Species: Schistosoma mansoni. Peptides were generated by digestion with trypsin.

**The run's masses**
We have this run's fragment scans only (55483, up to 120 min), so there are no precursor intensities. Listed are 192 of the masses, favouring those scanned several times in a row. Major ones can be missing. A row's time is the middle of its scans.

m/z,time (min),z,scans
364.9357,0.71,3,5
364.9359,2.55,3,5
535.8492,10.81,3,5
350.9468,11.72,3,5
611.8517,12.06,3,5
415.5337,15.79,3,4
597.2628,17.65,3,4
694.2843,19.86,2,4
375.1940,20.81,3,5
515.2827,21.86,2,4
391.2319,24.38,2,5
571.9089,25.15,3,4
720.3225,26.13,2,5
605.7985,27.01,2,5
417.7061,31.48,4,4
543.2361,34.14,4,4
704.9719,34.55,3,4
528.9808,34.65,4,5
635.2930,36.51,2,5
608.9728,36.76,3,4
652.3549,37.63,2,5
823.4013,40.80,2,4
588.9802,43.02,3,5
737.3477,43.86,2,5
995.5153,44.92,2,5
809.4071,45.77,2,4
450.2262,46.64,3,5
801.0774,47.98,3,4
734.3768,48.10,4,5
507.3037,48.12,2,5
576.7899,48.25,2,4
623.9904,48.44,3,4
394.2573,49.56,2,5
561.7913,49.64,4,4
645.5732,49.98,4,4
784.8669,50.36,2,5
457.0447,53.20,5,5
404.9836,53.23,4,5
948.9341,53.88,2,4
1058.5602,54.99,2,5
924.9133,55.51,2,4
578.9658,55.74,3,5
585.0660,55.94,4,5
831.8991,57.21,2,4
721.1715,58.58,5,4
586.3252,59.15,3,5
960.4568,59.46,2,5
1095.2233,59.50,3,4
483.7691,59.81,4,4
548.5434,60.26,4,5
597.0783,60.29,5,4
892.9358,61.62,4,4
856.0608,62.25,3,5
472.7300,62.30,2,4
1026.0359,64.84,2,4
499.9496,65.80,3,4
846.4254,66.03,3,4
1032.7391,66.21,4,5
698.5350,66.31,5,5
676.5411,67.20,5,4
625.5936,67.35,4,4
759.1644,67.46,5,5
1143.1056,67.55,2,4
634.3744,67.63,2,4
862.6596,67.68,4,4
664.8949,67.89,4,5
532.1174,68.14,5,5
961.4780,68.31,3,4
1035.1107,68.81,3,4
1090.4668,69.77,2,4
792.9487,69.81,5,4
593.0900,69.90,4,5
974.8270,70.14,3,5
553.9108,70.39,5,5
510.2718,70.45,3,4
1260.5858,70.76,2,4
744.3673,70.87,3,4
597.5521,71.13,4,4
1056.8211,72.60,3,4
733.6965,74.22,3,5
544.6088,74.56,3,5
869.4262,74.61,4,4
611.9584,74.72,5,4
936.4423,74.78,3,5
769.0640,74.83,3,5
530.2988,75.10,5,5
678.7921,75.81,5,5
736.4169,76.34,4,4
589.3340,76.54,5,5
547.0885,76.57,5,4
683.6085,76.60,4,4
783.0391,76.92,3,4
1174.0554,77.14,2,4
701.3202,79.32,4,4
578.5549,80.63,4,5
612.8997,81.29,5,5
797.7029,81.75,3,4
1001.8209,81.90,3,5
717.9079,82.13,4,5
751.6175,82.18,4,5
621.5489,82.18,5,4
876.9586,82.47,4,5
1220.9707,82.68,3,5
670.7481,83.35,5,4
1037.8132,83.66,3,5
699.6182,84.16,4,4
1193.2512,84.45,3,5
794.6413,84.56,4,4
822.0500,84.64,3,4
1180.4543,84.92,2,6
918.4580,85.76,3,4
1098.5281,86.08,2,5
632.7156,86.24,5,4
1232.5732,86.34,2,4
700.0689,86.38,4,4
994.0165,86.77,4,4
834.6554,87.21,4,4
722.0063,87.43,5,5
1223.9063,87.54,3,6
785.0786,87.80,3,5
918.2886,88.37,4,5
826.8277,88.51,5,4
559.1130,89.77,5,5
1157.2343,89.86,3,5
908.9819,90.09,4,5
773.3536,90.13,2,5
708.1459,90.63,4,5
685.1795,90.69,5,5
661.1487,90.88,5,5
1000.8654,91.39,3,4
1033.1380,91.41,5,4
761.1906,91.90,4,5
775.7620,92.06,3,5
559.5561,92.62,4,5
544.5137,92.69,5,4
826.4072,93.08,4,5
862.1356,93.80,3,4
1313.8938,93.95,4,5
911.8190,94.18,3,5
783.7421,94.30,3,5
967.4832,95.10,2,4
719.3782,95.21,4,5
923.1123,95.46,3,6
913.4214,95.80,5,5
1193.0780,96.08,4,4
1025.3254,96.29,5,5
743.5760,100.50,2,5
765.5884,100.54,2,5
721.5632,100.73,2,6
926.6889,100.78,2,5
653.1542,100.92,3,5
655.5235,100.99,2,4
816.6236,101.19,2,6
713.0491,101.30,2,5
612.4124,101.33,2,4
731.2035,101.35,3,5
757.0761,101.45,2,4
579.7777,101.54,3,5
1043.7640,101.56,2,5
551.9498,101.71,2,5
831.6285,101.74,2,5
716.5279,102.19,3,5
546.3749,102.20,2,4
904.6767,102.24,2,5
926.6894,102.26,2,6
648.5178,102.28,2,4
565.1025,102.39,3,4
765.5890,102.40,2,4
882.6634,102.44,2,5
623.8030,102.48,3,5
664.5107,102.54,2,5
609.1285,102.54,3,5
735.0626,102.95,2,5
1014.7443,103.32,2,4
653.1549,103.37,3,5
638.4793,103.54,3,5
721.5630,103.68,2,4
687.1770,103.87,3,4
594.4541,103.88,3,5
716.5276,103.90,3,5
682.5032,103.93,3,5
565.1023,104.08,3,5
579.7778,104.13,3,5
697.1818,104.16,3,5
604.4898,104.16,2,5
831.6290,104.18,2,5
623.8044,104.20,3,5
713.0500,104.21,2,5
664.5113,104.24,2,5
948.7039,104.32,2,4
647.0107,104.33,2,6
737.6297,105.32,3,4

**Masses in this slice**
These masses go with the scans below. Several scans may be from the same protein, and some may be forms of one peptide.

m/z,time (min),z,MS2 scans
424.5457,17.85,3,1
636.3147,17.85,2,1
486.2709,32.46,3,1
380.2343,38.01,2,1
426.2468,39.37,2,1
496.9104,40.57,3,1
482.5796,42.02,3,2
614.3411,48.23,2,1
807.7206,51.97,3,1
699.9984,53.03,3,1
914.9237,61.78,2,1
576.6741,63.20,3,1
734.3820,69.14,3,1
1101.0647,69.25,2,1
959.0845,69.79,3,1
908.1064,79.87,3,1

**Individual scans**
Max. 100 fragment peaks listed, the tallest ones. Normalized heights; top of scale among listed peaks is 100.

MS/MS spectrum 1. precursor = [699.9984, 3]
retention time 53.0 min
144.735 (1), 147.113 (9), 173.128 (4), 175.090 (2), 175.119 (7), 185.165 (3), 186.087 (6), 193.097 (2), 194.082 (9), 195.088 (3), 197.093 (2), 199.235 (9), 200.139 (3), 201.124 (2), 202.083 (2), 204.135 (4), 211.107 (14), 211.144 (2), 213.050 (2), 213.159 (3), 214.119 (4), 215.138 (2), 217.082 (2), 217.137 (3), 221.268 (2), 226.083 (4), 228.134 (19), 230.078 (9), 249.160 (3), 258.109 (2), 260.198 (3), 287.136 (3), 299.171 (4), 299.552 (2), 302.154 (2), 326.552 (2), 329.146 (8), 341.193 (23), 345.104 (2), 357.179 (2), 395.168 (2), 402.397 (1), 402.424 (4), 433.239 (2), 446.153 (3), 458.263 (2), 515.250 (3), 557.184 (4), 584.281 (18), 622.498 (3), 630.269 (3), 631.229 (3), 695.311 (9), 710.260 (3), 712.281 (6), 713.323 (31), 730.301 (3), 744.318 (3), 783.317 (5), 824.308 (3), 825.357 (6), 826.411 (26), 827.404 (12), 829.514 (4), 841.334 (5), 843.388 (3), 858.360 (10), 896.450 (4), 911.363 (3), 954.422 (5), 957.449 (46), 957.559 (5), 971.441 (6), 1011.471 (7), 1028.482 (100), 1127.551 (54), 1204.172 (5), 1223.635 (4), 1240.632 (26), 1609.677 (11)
Peptide call: VQNDDTGQLVAMIENEHGK [99%]
Source protein: Titin (A0A5K4F423)
Annotated peaks: y1 (147.113); internal LV-CO (185.165); internal GQ (186.087); internal HG (195.088); a2 (200.139); internal ND-CO (202.083); y2 (204.135); b2-NH3 (211.107); internal LV (213.159); internal DT (217.082); b2 (228.134); internal ND (230.078); internal TGQ (287.136); internal GQL (299.171); internal VAM (302.154); y3 (341.193); internal NDD (345.104); internal IEN (357.179); internal NDDT (446.153); y5 (584.281); y6-H2O (695.311); y6 (713.323); b7 (730.301); y7 (826.411); b8-NH3 (841.334); b8 (858.360); b9-NH3 (954.422); y8 (957.449); b9 (971.441); y9 (1028.482); y10 (1127.551); y11 (1240.632)

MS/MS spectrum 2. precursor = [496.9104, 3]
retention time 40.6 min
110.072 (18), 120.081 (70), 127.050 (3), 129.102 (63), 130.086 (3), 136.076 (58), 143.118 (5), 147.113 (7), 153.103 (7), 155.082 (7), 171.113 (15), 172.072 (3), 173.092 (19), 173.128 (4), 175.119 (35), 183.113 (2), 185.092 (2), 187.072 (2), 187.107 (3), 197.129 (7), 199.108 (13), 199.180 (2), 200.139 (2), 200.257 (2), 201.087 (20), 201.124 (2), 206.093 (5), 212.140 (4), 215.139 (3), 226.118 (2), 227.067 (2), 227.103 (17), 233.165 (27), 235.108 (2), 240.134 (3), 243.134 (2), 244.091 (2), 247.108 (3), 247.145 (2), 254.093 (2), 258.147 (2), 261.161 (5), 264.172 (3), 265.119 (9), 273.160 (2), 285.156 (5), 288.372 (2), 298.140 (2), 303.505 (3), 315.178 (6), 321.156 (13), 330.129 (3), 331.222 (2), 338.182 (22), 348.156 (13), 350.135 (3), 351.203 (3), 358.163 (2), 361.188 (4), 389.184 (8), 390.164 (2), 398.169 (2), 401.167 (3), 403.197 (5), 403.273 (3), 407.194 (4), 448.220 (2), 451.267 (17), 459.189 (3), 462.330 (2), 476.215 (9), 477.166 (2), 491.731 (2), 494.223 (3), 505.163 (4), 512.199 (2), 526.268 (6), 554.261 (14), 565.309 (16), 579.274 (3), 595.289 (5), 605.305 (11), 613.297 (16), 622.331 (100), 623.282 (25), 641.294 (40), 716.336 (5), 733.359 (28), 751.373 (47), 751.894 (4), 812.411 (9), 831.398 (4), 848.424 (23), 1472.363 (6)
Peptide call: KYDFSPEGNIYR [99%]
Source protein: Titin (A0A5K4F423)
Annotated peaks: immonium F (120.081); immonium Y (136.076); internal GN (172.072); y1 (175.119); internal SP (185.092); internal EG (187.072); internal PE-CO (199.108); internal PE (227.103); internal FS (235.108); a2 (264.172); internal GNI (285.156); y2 (338.182); internal DFS (350.135); b3-H2O (389.184); b3-NH3 (390.164); internal PEGN (398.169); b3 (407.194); internal GNIY (448.220); y3 (451.267); a4 (526.268); b4 (554.261); y4 (565.309); y5-NH3 (605.305); a5 (613.297); y5 (622.331); b5-H2O (623.282); b5 (641.294); y6-H2O (733.359); y6 (751.373); y7-NH3 (831.398); y7 (848.424)

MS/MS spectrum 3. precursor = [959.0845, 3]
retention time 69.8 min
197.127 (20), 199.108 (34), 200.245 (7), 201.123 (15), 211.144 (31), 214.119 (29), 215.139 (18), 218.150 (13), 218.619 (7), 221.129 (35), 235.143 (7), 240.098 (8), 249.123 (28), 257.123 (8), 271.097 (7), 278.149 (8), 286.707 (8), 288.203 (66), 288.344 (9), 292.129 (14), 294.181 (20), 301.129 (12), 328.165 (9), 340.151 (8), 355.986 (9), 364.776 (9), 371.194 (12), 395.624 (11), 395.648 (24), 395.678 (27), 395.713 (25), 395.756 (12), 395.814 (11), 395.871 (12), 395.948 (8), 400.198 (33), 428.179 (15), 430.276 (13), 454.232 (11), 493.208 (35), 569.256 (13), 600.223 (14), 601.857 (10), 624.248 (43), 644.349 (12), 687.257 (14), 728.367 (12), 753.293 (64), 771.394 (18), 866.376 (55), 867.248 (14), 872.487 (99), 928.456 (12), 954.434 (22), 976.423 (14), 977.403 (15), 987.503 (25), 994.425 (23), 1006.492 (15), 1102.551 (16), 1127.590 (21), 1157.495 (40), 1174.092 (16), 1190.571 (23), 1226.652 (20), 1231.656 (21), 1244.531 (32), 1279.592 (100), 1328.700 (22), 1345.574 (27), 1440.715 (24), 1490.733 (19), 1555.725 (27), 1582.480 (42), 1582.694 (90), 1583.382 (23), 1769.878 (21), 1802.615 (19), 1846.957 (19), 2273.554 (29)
Peptide call: VNWFSPTNDGDSPITSYQIEMC[Carbamidomethyl]DAK [90%]
Source protein: Titin (A0A5K4F423)
Annotated peaks: y2-NH3 (201.123); b2 (214.119); y2 (218.150); internal QIE (371.194); b3 (400.198); internal PTND (428.179); y4 (493.208); internal PTNDGD (600.223); y5 (624.248); y6 (753.293); y7 (866.376); y8-H2O (976.423); y8-NH3 (977.403); y8 (994.425); y9 (1157.495); y10 (1244.531); y11 (1345.574); y13 (1555.725)

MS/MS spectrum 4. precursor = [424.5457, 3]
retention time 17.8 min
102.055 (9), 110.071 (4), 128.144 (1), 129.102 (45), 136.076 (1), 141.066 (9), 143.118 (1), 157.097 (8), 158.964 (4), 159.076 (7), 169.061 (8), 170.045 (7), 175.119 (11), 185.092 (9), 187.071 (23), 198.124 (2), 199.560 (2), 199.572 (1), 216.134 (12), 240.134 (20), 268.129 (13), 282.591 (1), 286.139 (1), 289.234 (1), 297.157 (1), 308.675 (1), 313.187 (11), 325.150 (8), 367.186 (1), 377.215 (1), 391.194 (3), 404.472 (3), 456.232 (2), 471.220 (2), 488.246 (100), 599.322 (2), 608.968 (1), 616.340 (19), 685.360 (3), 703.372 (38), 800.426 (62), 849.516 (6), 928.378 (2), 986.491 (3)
Peptide call: EGVGEPSKPSER [99%]
Source protein: Titin (A0A5K4F423)
Annotated peaks: a1 (102.055); internal GV-CO (129.102); internal GV (157.097); a2 (159.076); b2-H2O (169.061); y1 (175.119); internal PS (185.092); b2 (187.071); internal SK-H2O (198.124); internal SK (216.134); b3-H2O (268.129); b3 (286.139); y5 2+ (308.675); internal PSK (313.187); b4-H2O (325.150); y3 (391.194); y8-H2O 2+ (456.232); y4-NH3 (471.220); y4 (488.246); y5 (616.340); y6-H2O (685.360); y6 (703.372); y7 (800.426); y9 (986.491)

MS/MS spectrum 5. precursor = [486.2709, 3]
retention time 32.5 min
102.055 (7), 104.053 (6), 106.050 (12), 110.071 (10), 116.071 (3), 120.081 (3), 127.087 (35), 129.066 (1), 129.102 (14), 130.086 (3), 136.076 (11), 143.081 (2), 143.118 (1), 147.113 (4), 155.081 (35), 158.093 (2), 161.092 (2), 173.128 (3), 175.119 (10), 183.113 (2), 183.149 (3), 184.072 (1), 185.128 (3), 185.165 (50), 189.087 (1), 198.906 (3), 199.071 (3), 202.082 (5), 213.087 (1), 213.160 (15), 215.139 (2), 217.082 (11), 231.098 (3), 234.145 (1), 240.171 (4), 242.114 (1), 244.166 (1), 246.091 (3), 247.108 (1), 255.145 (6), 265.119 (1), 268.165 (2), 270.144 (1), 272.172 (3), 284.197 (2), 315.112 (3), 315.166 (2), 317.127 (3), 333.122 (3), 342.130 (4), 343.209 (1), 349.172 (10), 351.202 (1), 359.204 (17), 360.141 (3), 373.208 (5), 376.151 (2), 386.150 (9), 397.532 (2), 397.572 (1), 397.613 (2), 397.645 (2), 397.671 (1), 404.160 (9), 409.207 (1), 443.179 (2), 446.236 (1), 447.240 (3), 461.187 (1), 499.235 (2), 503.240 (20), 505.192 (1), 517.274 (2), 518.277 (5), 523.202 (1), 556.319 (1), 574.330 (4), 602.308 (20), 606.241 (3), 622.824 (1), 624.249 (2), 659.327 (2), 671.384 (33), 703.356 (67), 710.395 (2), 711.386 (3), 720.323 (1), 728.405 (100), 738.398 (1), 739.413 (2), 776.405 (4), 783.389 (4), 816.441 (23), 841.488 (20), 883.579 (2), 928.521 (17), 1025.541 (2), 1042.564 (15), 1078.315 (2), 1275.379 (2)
Peptide call: VIAMNSIGPSKPSR [95%]
Source protein: Titin (A0A5K4F423)
Annotated peaks: immonium M (104.053); internal GP-CO (127.087); internal GP (155.081); y1-NH3 (158.093); y1 (175.119); internal NS-H2O (184.072); internal IA (185.128); a2 (185.165); internal NS (202.082); b2 (213.160); internal GPS (242.114); internal MN (246.091); internal IGP (268.165); b3 (284.197); internal MNS-H2O (315.112); internal NSI (315.166); internal AMN (317.127); internal MNS (333.122); y3 (359.204); internal AMNS (404.160); y5-H2O (556.319); y5 (574.330); y12 2+ (622.824); y6 (671.384); y7-H2O (710.395); b7-H2O (711.386); y7 (728.405); y8 (841.488); y9 (928.521); y10-NH3 (1025.541); y10 (1042.564)

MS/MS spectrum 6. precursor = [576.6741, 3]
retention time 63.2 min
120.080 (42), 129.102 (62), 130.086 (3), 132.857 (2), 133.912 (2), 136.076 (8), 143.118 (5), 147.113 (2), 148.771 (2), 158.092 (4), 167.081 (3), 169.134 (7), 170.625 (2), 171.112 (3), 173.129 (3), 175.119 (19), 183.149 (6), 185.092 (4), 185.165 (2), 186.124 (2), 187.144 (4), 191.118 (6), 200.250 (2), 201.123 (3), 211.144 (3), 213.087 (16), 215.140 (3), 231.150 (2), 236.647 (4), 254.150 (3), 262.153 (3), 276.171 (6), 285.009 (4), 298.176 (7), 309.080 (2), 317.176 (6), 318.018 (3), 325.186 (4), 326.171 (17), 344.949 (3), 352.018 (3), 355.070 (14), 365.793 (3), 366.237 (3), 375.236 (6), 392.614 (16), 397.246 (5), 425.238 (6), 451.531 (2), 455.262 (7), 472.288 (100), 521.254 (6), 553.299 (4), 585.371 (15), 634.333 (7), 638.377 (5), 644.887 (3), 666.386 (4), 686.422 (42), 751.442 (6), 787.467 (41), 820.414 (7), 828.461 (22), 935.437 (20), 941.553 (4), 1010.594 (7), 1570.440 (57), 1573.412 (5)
Peptide call: FKPDIVAGLTTLPLSR [99%]
Source protein: Titin (A0A5K4F423)
Annotated peaks: immonium F (120.080); internal VA-CO (143.118); y1-NH3 (158.092); internal VA (171.112); internal LS-CO (173.129); y1 (175.119); internal LP-CO (183.149); internal PD-CO (185.092); internal LT-CO (187.144); internal LS (201.123); internal LP (211.144); internal PD (213.087); internal LT (215.140); y4 2+ (236.647); y2 (262.153); b2 (276.171); internal PLS (298.176); internal PDI (326.171); y3 (375.236); internal PDIV (425.238); y4-NH3 (455.262); y4 (472.288); internal PDIVAG (553.299); y5 (585.371); y6 (686.422); y7 (787.467); b8 (828.461); b9 (941.553); y10-H2O (1010.594)
Probable co-eluting peptide: AFDWLSQMR, charge 2, m/z 577.28; its peaks: y4 (521.254); y5 (634.333); y6 (820.414); y7 (935.437)

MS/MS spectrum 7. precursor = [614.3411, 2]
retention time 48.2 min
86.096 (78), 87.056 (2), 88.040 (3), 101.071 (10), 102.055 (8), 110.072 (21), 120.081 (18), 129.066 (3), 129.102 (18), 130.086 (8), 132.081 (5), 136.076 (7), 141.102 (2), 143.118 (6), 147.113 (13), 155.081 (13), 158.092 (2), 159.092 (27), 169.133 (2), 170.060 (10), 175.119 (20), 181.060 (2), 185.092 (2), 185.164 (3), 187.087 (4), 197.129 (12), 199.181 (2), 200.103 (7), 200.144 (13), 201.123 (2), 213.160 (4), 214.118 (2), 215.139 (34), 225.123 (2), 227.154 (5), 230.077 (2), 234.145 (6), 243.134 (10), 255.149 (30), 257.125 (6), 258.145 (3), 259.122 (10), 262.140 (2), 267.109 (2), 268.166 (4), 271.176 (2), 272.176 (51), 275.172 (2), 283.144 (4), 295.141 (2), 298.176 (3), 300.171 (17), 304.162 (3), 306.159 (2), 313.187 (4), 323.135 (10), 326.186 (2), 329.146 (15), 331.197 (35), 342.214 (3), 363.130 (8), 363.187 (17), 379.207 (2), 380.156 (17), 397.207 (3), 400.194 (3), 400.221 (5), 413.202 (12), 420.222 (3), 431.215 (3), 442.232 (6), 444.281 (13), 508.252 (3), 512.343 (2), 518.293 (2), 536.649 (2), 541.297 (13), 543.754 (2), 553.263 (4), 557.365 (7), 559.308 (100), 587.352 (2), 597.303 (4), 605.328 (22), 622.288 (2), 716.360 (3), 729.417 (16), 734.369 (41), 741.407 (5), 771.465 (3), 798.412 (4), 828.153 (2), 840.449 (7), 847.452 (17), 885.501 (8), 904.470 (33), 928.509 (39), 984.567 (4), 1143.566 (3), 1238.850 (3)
Peptide call: WLAQGIPVTDK [99%]
Source protein: Titin (A0A5K4F423)
Annotated peaks: immonium L/I (86.096); immonium D (88.040); immonium Q (101.071); y1-H2O (129.102); y1-NH3 (130.086); y1 (147.113); immonium W (159.092); internal AQG (257.125); y2 (262.140); internal GIP (268.166); a2 (272.176); internal PVT (298.176); b2 (300.171); internal LAQ (313.187); y3 (363.187); internal PVTD (413.202); y5-H2O (541.297); y5 (559.308); y7 (729.417); y8-NH3 (840.449); y9 (928.509)

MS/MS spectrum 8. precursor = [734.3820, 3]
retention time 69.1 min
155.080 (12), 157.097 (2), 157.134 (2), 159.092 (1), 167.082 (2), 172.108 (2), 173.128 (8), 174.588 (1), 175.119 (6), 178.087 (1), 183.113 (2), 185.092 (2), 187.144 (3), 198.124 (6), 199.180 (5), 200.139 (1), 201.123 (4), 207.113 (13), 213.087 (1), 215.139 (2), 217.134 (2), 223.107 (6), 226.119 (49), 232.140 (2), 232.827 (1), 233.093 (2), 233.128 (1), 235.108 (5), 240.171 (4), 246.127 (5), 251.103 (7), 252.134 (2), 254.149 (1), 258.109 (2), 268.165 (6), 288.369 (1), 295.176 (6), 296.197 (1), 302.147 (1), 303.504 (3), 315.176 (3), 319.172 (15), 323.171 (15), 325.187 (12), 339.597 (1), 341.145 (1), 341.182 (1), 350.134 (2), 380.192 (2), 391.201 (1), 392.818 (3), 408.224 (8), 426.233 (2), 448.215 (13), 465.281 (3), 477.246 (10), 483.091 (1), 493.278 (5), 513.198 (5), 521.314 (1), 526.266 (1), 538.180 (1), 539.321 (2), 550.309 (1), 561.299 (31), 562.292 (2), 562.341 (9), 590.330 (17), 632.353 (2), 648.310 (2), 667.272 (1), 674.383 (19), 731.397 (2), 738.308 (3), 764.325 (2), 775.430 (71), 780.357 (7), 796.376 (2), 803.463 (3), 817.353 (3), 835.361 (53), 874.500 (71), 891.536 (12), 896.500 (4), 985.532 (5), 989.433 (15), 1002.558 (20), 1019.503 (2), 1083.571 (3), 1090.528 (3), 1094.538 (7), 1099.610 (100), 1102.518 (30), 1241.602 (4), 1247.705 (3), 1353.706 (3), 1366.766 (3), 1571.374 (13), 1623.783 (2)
Peptide call: YSFDPPGAPGIPQVTILESGR [99%]
Source protein: Titin (A0A5K4F423)
Annotated peaks: internal PG (155.080); internal VT-CO (173.128); y1 (175.119); internal VT-H2O (183.113); internal DP-CO (185.092); internal TI-CO (187.144); internal PQ-CO (198.124); internal VT (201.123); internal SF-CO (207.113); internal DP (213.087); internal TI (215.139); a2 (223.107); internal PQ (226.119); y2 (232.140); b2-H2O (233.093); internal SF (235.108); b2 (251.103); internal PPG (252.134); internal PGI (268.165); y3-NH3 (302.147); y3 (319.172); internal PPGA (323.171); internal PQV (325.187); internal SFD (350.134); internal PGAPG (380.192); internal PQVT (426.233); y4 (448.215); internal PPGAPG (477.246); internal PGIPQ (493.278); b4 (513.198); internal PQVTI (539.321); y10 2+ (550.309); y5 (561.299); y6 (674.383); b7 (764.325); y7 (775.430); b8-H2O (817.353); b8 (835.361); y8 (874.500); y9-NH3 (985.532); b10 (989.433); y9 (1002.558); y10 (1099.610); b11 (1102.518); y13 (1366.766)

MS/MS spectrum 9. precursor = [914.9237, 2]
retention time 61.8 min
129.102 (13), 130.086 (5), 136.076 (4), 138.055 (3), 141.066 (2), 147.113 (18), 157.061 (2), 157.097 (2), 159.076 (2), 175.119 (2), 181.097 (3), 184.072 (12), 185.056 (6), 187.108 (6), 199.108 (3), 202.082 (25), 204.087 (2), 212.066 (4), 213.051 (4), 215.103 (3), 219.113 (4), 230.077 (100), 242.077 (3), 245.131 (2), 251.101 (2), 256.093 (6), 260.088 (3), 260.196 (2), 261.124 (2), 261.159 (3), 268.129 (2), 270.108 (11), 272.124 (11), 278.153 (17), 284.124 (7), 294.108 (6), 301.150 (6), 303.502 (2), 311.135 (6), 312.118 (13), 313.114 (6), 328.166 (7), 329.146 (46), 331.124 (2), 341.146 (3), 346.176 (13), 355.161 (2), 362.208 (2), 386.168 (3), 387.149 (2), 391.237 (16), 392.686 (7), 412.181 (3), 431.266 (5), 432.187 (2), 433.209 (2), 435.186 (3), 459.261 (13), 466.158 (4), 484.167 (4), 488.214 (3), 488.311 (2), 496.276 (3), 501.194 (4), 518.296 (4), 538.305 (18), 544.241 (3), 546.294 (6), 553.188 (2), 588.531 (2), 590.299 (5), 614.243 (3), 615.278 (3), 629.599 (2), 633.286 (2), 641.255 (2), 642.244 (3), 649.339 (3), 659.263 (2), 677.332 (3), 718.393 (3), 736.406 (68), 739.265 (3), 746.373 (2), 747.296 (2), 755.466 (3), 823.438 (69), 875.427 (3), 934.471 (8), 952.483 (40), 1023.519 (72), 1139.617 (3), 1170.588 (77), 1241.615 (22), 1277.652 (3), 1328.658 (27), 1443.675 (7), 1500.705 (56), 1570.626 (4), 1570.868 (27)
Peptide call: NDVGDSAFAESPTFLMK [99%]
Source protein: Titin (A0A5K4F423)
Annotated peaks: y1-H2O (129.102); y1-NH3 (130.086); internal SA-H2O (141.066); y1 (147.113); internal VG (157.097); internal SA (159.076); internal PT-H2O (181.097); internal DV-CO (187.108); internal PT (199.108); a2 (202.082); b2-H2O (212.066); b2-NH3 (213.051); internal DV (215.103); internal AF (219.113); b2 (230.077); internal GDS-H2O (242.077); internal LM (245.131); internal GDS (260.088); y2-NH3 (261.124); internal FL (261.159); internal DVG (272.124); y2 (278.153); a3 (301.150); b3-H2O (311.135); b3-NH3 (312.118); internal PTF-H2O (328.166); b3 (329.146); internal GDSA (331.124); internal PTF (346.176); internal TFL (362.208); b4 (386.168); internal DVGD (387.149); y3 (391.237); internal SPTF (433.209); internal FAES (435.186); internal PTFL (459.261); b5-NH3 (484.167); b5 (501.194); y4 (538.305); internal PTFLM (590.299); b7-H2O (641.255); b7 (659.263); y6-H2O (718.393); y6 (736.406); y7 (823.438); y8-H2O (934.471); y8 (952.483); y9 (1023.519); y10 (1170.588); y11 (1241.615); y12 (1328.658); y13 (1443.675); y14 (1500.705)

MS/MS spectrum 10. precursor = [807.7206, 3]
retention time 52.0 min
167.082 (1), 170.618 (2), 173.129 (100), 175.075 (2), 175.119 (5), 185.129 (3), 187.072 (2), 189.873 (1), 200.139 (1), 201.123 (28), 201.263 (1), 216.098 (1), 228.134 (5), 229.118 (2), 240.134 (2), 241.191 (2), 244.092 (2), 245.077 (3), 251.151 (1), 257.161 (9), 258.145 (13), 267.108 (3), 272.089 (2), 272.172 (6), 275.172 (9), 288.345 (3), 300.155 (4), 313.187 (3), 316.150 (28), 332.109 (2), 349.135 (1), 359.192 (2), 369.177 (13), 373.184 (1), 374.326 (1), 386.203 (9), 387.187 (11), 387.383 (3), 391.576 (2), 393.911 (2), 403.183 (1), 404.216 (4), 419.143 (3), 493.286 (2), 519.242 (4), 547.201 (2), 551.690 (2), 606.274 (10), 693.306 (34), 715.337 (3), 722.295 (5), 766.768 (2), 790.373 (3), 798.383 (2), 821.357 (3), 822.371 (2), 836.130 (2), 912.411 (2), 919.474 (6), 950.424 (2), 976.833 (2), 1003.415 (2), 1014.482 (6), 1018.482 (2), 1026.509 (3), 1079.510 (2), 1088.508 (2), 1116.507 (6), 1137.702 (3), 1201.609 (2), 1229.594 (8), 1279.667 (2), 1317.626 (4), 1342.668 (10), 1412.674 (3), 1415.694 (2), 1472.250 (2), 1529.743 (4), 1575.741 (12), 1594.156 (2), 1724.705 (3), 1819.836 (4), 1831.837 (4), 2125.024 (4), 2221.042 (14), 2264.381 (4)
Peptide call: SIDALNIDRTDQC[Carbamidomethyl]LLSSDEQK [99%]
Source protein: Titin (A0A5K4F423)
Annotated peaks: a2 (173.129); internal AL (185.129); internal DA (187.072); internal LN-CO (200.139); b2 (201.123); internal DQ-CO (216.098); internal LN (228.134); internal ID (229.118); internal DQ (244.092); internal DE (245.077); y2-H2O (257.161); y2-NH3 (258.145); y2 (275.172); internal IDA (300.155); b3 (316.150); internal SDE (332.109); a4 (359.192); b4-H2O (369.177); internal DRT (373.184); y3-H2O (386.203); b4 (387.187); internal LSSD (403.183); y3 (404.216); internal SSDE (419.143); y4 (519.242); y5 (606.274); y6 (693.306); y13 2+ (790.373); y8 (919.474); y9 (1079.510); b12 (1342.668); y19 (2221.042)

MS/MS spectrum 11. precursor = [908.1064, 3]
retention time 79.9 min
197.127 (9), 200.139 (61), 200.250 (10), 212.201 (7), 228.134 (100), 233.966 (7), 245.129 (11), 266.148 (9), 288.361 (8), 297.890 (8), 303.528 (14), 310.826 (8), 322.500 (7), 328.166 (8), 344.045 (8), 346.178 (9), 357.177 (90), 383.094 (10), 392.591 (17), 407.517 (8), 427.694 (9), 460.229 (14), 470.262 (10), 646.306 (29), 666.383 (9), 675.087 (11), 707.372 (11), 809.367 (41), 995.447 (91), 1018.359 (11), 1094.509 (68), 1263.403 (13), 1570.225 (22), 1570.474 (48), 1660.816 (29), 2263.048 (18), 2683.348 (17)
Peptide call: NIEIPFTSC[Carbamidomethyl]PPATSIVWYWNGNR [90%]
Source protein: Titin (A0A5K4F423)
Annotated peaks: a2 (200.139); b2 (228.134); internal PF (245.129); internal PPA (266.148); y3 (346.178); b3 (357.177); y4 (460.229); b4 (470.262); y5 (646.306); y6 (809.367); y7 (995.447); y8 (1094.509); y14 (1660.816)

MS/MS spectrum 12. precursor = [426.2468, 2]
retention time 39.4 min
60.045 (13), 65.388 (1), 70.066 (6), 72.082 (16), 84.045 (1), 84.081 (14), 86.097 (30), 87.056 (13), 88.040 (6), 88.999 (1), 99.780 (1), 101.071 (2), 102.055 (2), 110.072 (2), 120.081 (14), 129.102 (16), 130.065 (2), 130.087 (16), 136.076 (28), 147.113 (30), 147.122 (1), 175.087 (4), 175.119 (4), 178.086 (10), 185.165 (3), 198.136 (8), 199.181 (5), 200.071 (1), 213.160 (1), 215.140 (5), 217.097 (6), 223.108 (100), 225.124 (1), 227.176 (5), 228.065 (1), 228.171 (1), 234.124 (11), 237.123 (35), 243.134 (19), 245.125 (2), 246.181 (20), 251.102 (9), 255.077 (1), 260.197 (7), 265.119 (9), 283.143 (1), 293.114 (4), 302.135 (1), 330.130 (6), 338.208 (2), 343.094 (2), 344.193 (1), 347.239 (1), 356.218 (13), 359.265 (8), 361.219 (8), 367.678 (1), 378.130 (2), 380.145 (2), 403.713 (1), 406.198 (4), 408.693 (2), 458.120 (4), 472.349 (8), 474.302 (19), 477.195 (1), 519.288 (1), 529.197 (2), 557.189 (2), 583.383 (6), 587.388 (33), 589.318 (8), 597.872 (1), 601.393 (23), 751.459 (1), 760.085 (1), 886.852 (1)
Peptide call: SYELIVK [99%]
Source protein: Titin (A0A5K4F423)
Annotated peaks: a1 (60.045); immonium V (72.082); immonium E-H2O (84.045); immonium K-NH3 (84.081); immonium L/I (86.097); immonium E (102.055); y1-H2O (129.102); y1-NH3 (130.087); immonium Y (136.076); y1 (147.113); internal IV-CO (185.165); internal LI-CO (199.181); internal IV (213.160); internal EL-CO (215.140); a2 (223.108); internal EL-H2O (225.124); internal LI (227.176); y2-H2O (228.171); internal EL (243.134); y2 (246.181); b2 (251.102); internal YE-CO (265.119); internal YE (293.114); internal ELI-H2O (338.208); internal ELI (356.218); y3 (359.265); b3 (380.145); internal YEL (406.198); y4 (472.349); y5-H2O (583.383); y5 (601.393)

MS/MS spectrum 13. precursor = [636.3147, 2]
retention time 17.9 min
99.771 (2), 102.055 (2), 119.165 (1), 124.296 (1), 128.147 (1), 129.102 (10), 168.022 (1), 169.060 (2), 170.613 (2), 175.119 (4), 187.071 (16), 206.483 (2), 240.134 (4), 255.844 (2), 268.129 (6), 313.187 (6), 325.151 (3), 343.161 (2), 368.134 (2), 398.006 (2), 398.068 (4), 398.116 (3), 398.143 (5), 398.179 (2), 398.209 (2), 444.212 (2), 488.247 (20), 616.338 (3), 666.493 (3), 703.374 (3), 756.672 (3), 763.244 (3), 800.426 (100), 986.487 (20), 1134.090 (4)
The same neutral mass as scan 4, in a different charge state and at about the same time. Recurring here: that scan's b2, y1, y4, y5, y6, y7 and y9.
Peptide call: EGVGEPSKPSER [99%]
Source protein: Titin (A0A5K4F423)
Annotated peaks: a1 (102.055); b2-H2O (169.060); y1 (175.119); b2 (187.071); b3-H2O (268.129); internal PSK (313.187); b4-H2O (325.151); b4 (343.161); y4 (488.247); y5 (616.338); y6 (703.374); y7 (800.426); y9 (986.487)

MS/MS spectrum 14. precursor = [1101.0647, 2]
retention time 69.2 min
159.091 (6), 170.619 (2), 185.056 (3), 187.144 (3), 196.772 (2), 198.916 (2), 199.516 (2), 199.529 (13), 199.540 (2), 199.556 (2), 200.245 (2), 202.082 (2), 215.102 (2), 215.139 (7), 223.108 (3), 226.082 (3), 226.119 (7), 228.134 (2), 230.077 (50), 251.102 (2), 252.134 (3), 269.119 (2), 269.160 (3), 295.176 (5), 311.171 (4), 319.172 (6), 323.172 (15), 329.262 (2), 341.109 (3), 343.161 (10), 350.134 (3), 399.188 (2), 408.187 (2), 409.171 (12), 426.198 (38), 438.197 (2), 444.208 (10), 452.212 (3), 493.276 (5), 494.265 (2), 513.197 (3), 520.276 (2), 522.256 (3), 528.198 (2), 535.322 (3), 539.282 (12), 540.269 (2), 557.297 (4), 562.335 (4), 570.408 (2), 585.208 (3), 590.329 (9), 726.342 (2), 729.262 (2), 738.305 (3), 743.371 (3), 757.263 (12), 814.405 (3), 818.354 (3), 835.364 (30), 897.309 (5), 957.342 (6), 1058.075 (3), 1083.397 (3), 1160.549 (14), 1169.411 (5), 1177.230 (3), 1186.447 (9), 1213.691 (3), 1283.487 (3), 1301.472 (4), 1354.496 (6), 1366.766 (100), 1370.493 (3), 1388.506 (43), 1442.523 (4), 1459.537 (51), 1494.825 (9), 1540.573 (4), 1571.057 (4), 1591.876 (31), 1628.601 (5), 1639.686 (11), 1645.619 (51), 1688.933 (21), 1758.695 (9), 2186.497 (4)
The same neutral mass as scan 8, at another charge and at about the same time. Shared peaks include that scan's b2, b4, b8, y3 and y13.
Peptide call: YSFDPPGAPGIPQVTILESGR [90%]
Source protein: Titin (A0A5K4F423)
Annotated peaks: a2 (223.108); internal PGA (226.119); b2 (251.102); internal PPG (252.134); y3 (319.172); internal PPGA (323.172); internal SFD (350.134); internal PGIPQ (493.276); b4 (513.197); b8 (835.364); y13 (1366.766); y15 (1494.825); y16 (1591.876); y17 (1688.933)

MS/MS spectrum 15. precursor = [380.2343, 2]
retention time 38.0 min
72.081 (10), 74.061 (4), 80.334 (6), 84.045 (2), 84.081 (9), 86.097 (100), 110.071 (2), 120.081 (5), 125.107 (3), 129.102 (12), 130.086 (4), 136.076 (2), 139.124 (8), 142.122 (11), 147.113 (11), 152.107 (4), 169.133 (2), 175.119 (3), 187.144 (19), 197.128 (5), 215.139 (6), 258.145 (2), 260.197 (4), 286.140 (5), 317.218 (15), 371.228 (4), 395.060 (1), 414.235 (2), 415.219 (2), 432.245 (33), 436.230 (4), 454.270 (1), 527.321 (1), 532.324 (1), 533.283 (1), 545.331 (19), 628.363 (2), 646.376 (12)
Peptide call: TLIDGLK [90%]
Source protein: Titin (A0A5K4F423)
Annotated peaks: a1 (74.061); immonium K-NH3 (84.081); immonium L/I (86.097); y1-H2O (129.102); y1-NH3 (130.086); y1 (147.113); a2 (187.144); b2-H2O (197.128); b2 (215.139); y2 (260.197); internal IDG (286.140); y3 (317.218); prec-H2O 2+ (371.228); y4-H2O (414.235); y4-NH3 (415.219); y4 (432.245); y5-H2O (527.321); y5 (545.331)

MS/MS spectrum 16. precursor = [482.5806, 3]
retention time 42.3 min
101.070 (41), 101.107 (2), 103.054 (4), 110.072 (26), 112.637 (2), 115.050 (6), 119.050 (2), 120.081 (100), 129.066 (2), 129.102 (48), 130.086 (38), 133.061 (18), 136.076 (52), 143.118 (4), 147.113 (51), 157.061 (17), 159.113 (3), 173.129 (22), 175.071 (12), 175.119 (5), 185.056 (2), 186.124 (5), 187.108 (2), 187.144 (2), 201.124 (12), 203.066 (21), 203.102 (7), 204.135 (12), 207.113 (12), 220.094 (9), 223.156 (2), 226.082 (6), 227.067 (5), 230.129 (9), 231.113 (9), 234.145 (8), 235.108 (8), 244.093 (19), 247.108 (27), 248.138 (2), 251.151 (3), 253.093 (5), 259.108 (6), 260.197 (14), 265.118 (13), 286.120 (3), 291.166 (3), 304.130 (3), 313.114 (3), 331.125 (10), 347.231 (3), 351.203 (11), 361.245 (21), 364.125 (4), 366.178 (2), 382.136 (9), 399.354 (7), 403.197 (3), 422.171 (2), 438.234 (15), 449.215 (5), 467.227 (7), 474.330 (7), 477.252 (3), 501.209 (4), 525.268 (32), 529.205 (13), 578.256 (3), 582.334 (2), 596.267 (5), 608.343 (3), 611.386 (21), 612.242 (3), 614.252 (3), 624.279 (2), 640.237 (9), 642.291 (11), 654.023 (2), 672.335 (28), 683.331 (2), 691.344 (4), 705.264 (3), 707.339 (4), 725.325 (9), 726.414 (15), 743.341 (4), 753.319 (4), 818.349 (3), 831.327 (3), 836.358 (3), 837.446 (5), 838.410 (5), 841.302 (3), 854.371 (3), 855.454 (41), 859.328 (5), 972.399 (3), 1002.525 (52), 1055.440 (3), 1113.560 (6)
Peptide call: ISDQFEDHITLK [99%]
Source protein: Titin (A0A5K4F423)
Annotated peaks: immonium Q (101.070); immonium K (101.107); immonium H (110.072); immonium F (120.081); y1-H2O (129.102); y1-NH3 (130.086); y1 (147.113); a2 (173.129); b2 (201.124); y2 (260.197); internal SDQ-H2O (313.114); internal SDQ (331.125); y3 (361.245); internal EDH-H2O (364.125); internal DHI (366.178); internal EDH (382.136); internal DHIT (467.227); y4 (474.330); internal FEDH (529.205); y5 (611.386); y6 (726.414); y7-H2O (837.446); y7 (855.454); b8 (972.399); y8 (1002.525); y9-NH3 (1113.560)

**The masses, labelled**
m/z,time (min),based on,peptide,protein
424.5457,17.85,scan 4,EGVGEPSKPSER,Titin (A0A5K4F423)
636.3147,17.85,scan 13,EGVGEPSKPSER,Titin (A0A5K4F423)
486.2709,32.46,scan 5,VIAMNSIGPSKPSR,Titin (A0A5K4F423)
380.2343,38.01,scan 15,TLIDGLK,Titin (A0A5K4F423)
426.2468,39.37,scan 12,SYELIVK,Titin (A0A5K4F423)
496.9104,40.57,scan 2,KYDFSPEGNIYR,Titin (A0A5K4F423)
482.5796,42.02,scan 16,ISDQFEDHITLK,Titin (A0A5K4F423)
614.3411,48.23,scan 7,WLAQGIPVTDK,Titin (A0A5K4F423)
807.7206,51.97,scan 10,SIDALNIDRTDQC[Carbamidomethyl]LLSSDEQK,Titin (A0A5K4F423)
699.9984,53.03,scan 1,VQNDDTGQLVAMIENEHGK,Titin (A0A5K4F423)
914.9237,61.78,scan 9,NDVGDSAFAESPTFLMK,Titin (A0A5K4F423)
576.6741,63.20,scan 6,FKPDIVAGLTTLPLSR,Titin (A0A5K4F423)
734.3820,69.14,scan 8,YSFDPPGAPGIPQVTILESGR,Titin (A0A5K4F423)
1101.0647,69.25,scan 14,YSFDPPGAPGIPQVTILESGR,Titin (A0A5K4F423)
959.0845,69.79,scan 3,VNWFSPTNDGDSPITSYQIEMC[Carbamidomethyl]DAK,Titin (A0A5K4F423)
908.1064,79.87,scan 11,NIEIPFTSC[Carbamidomethyl]PPATSIVWYWNGNR,Titin (A0A5K4F423)

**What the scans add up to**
- Scans 1, 2, 3, 4, 5, 6, 7, 8, 9, 10, 11, 12, 13, 14, 15 and 16: 14 peptides of Titin (A0A5K4F423). These scans cover residues 917-928, 965-980, 1071-1077, 1090-1127, 1314-1325, 1427-1449, 1741-1765, 1773-1800, 1812-1825, 1884-1895, 1964-1974 and 1994-2012 of its 8564 residues.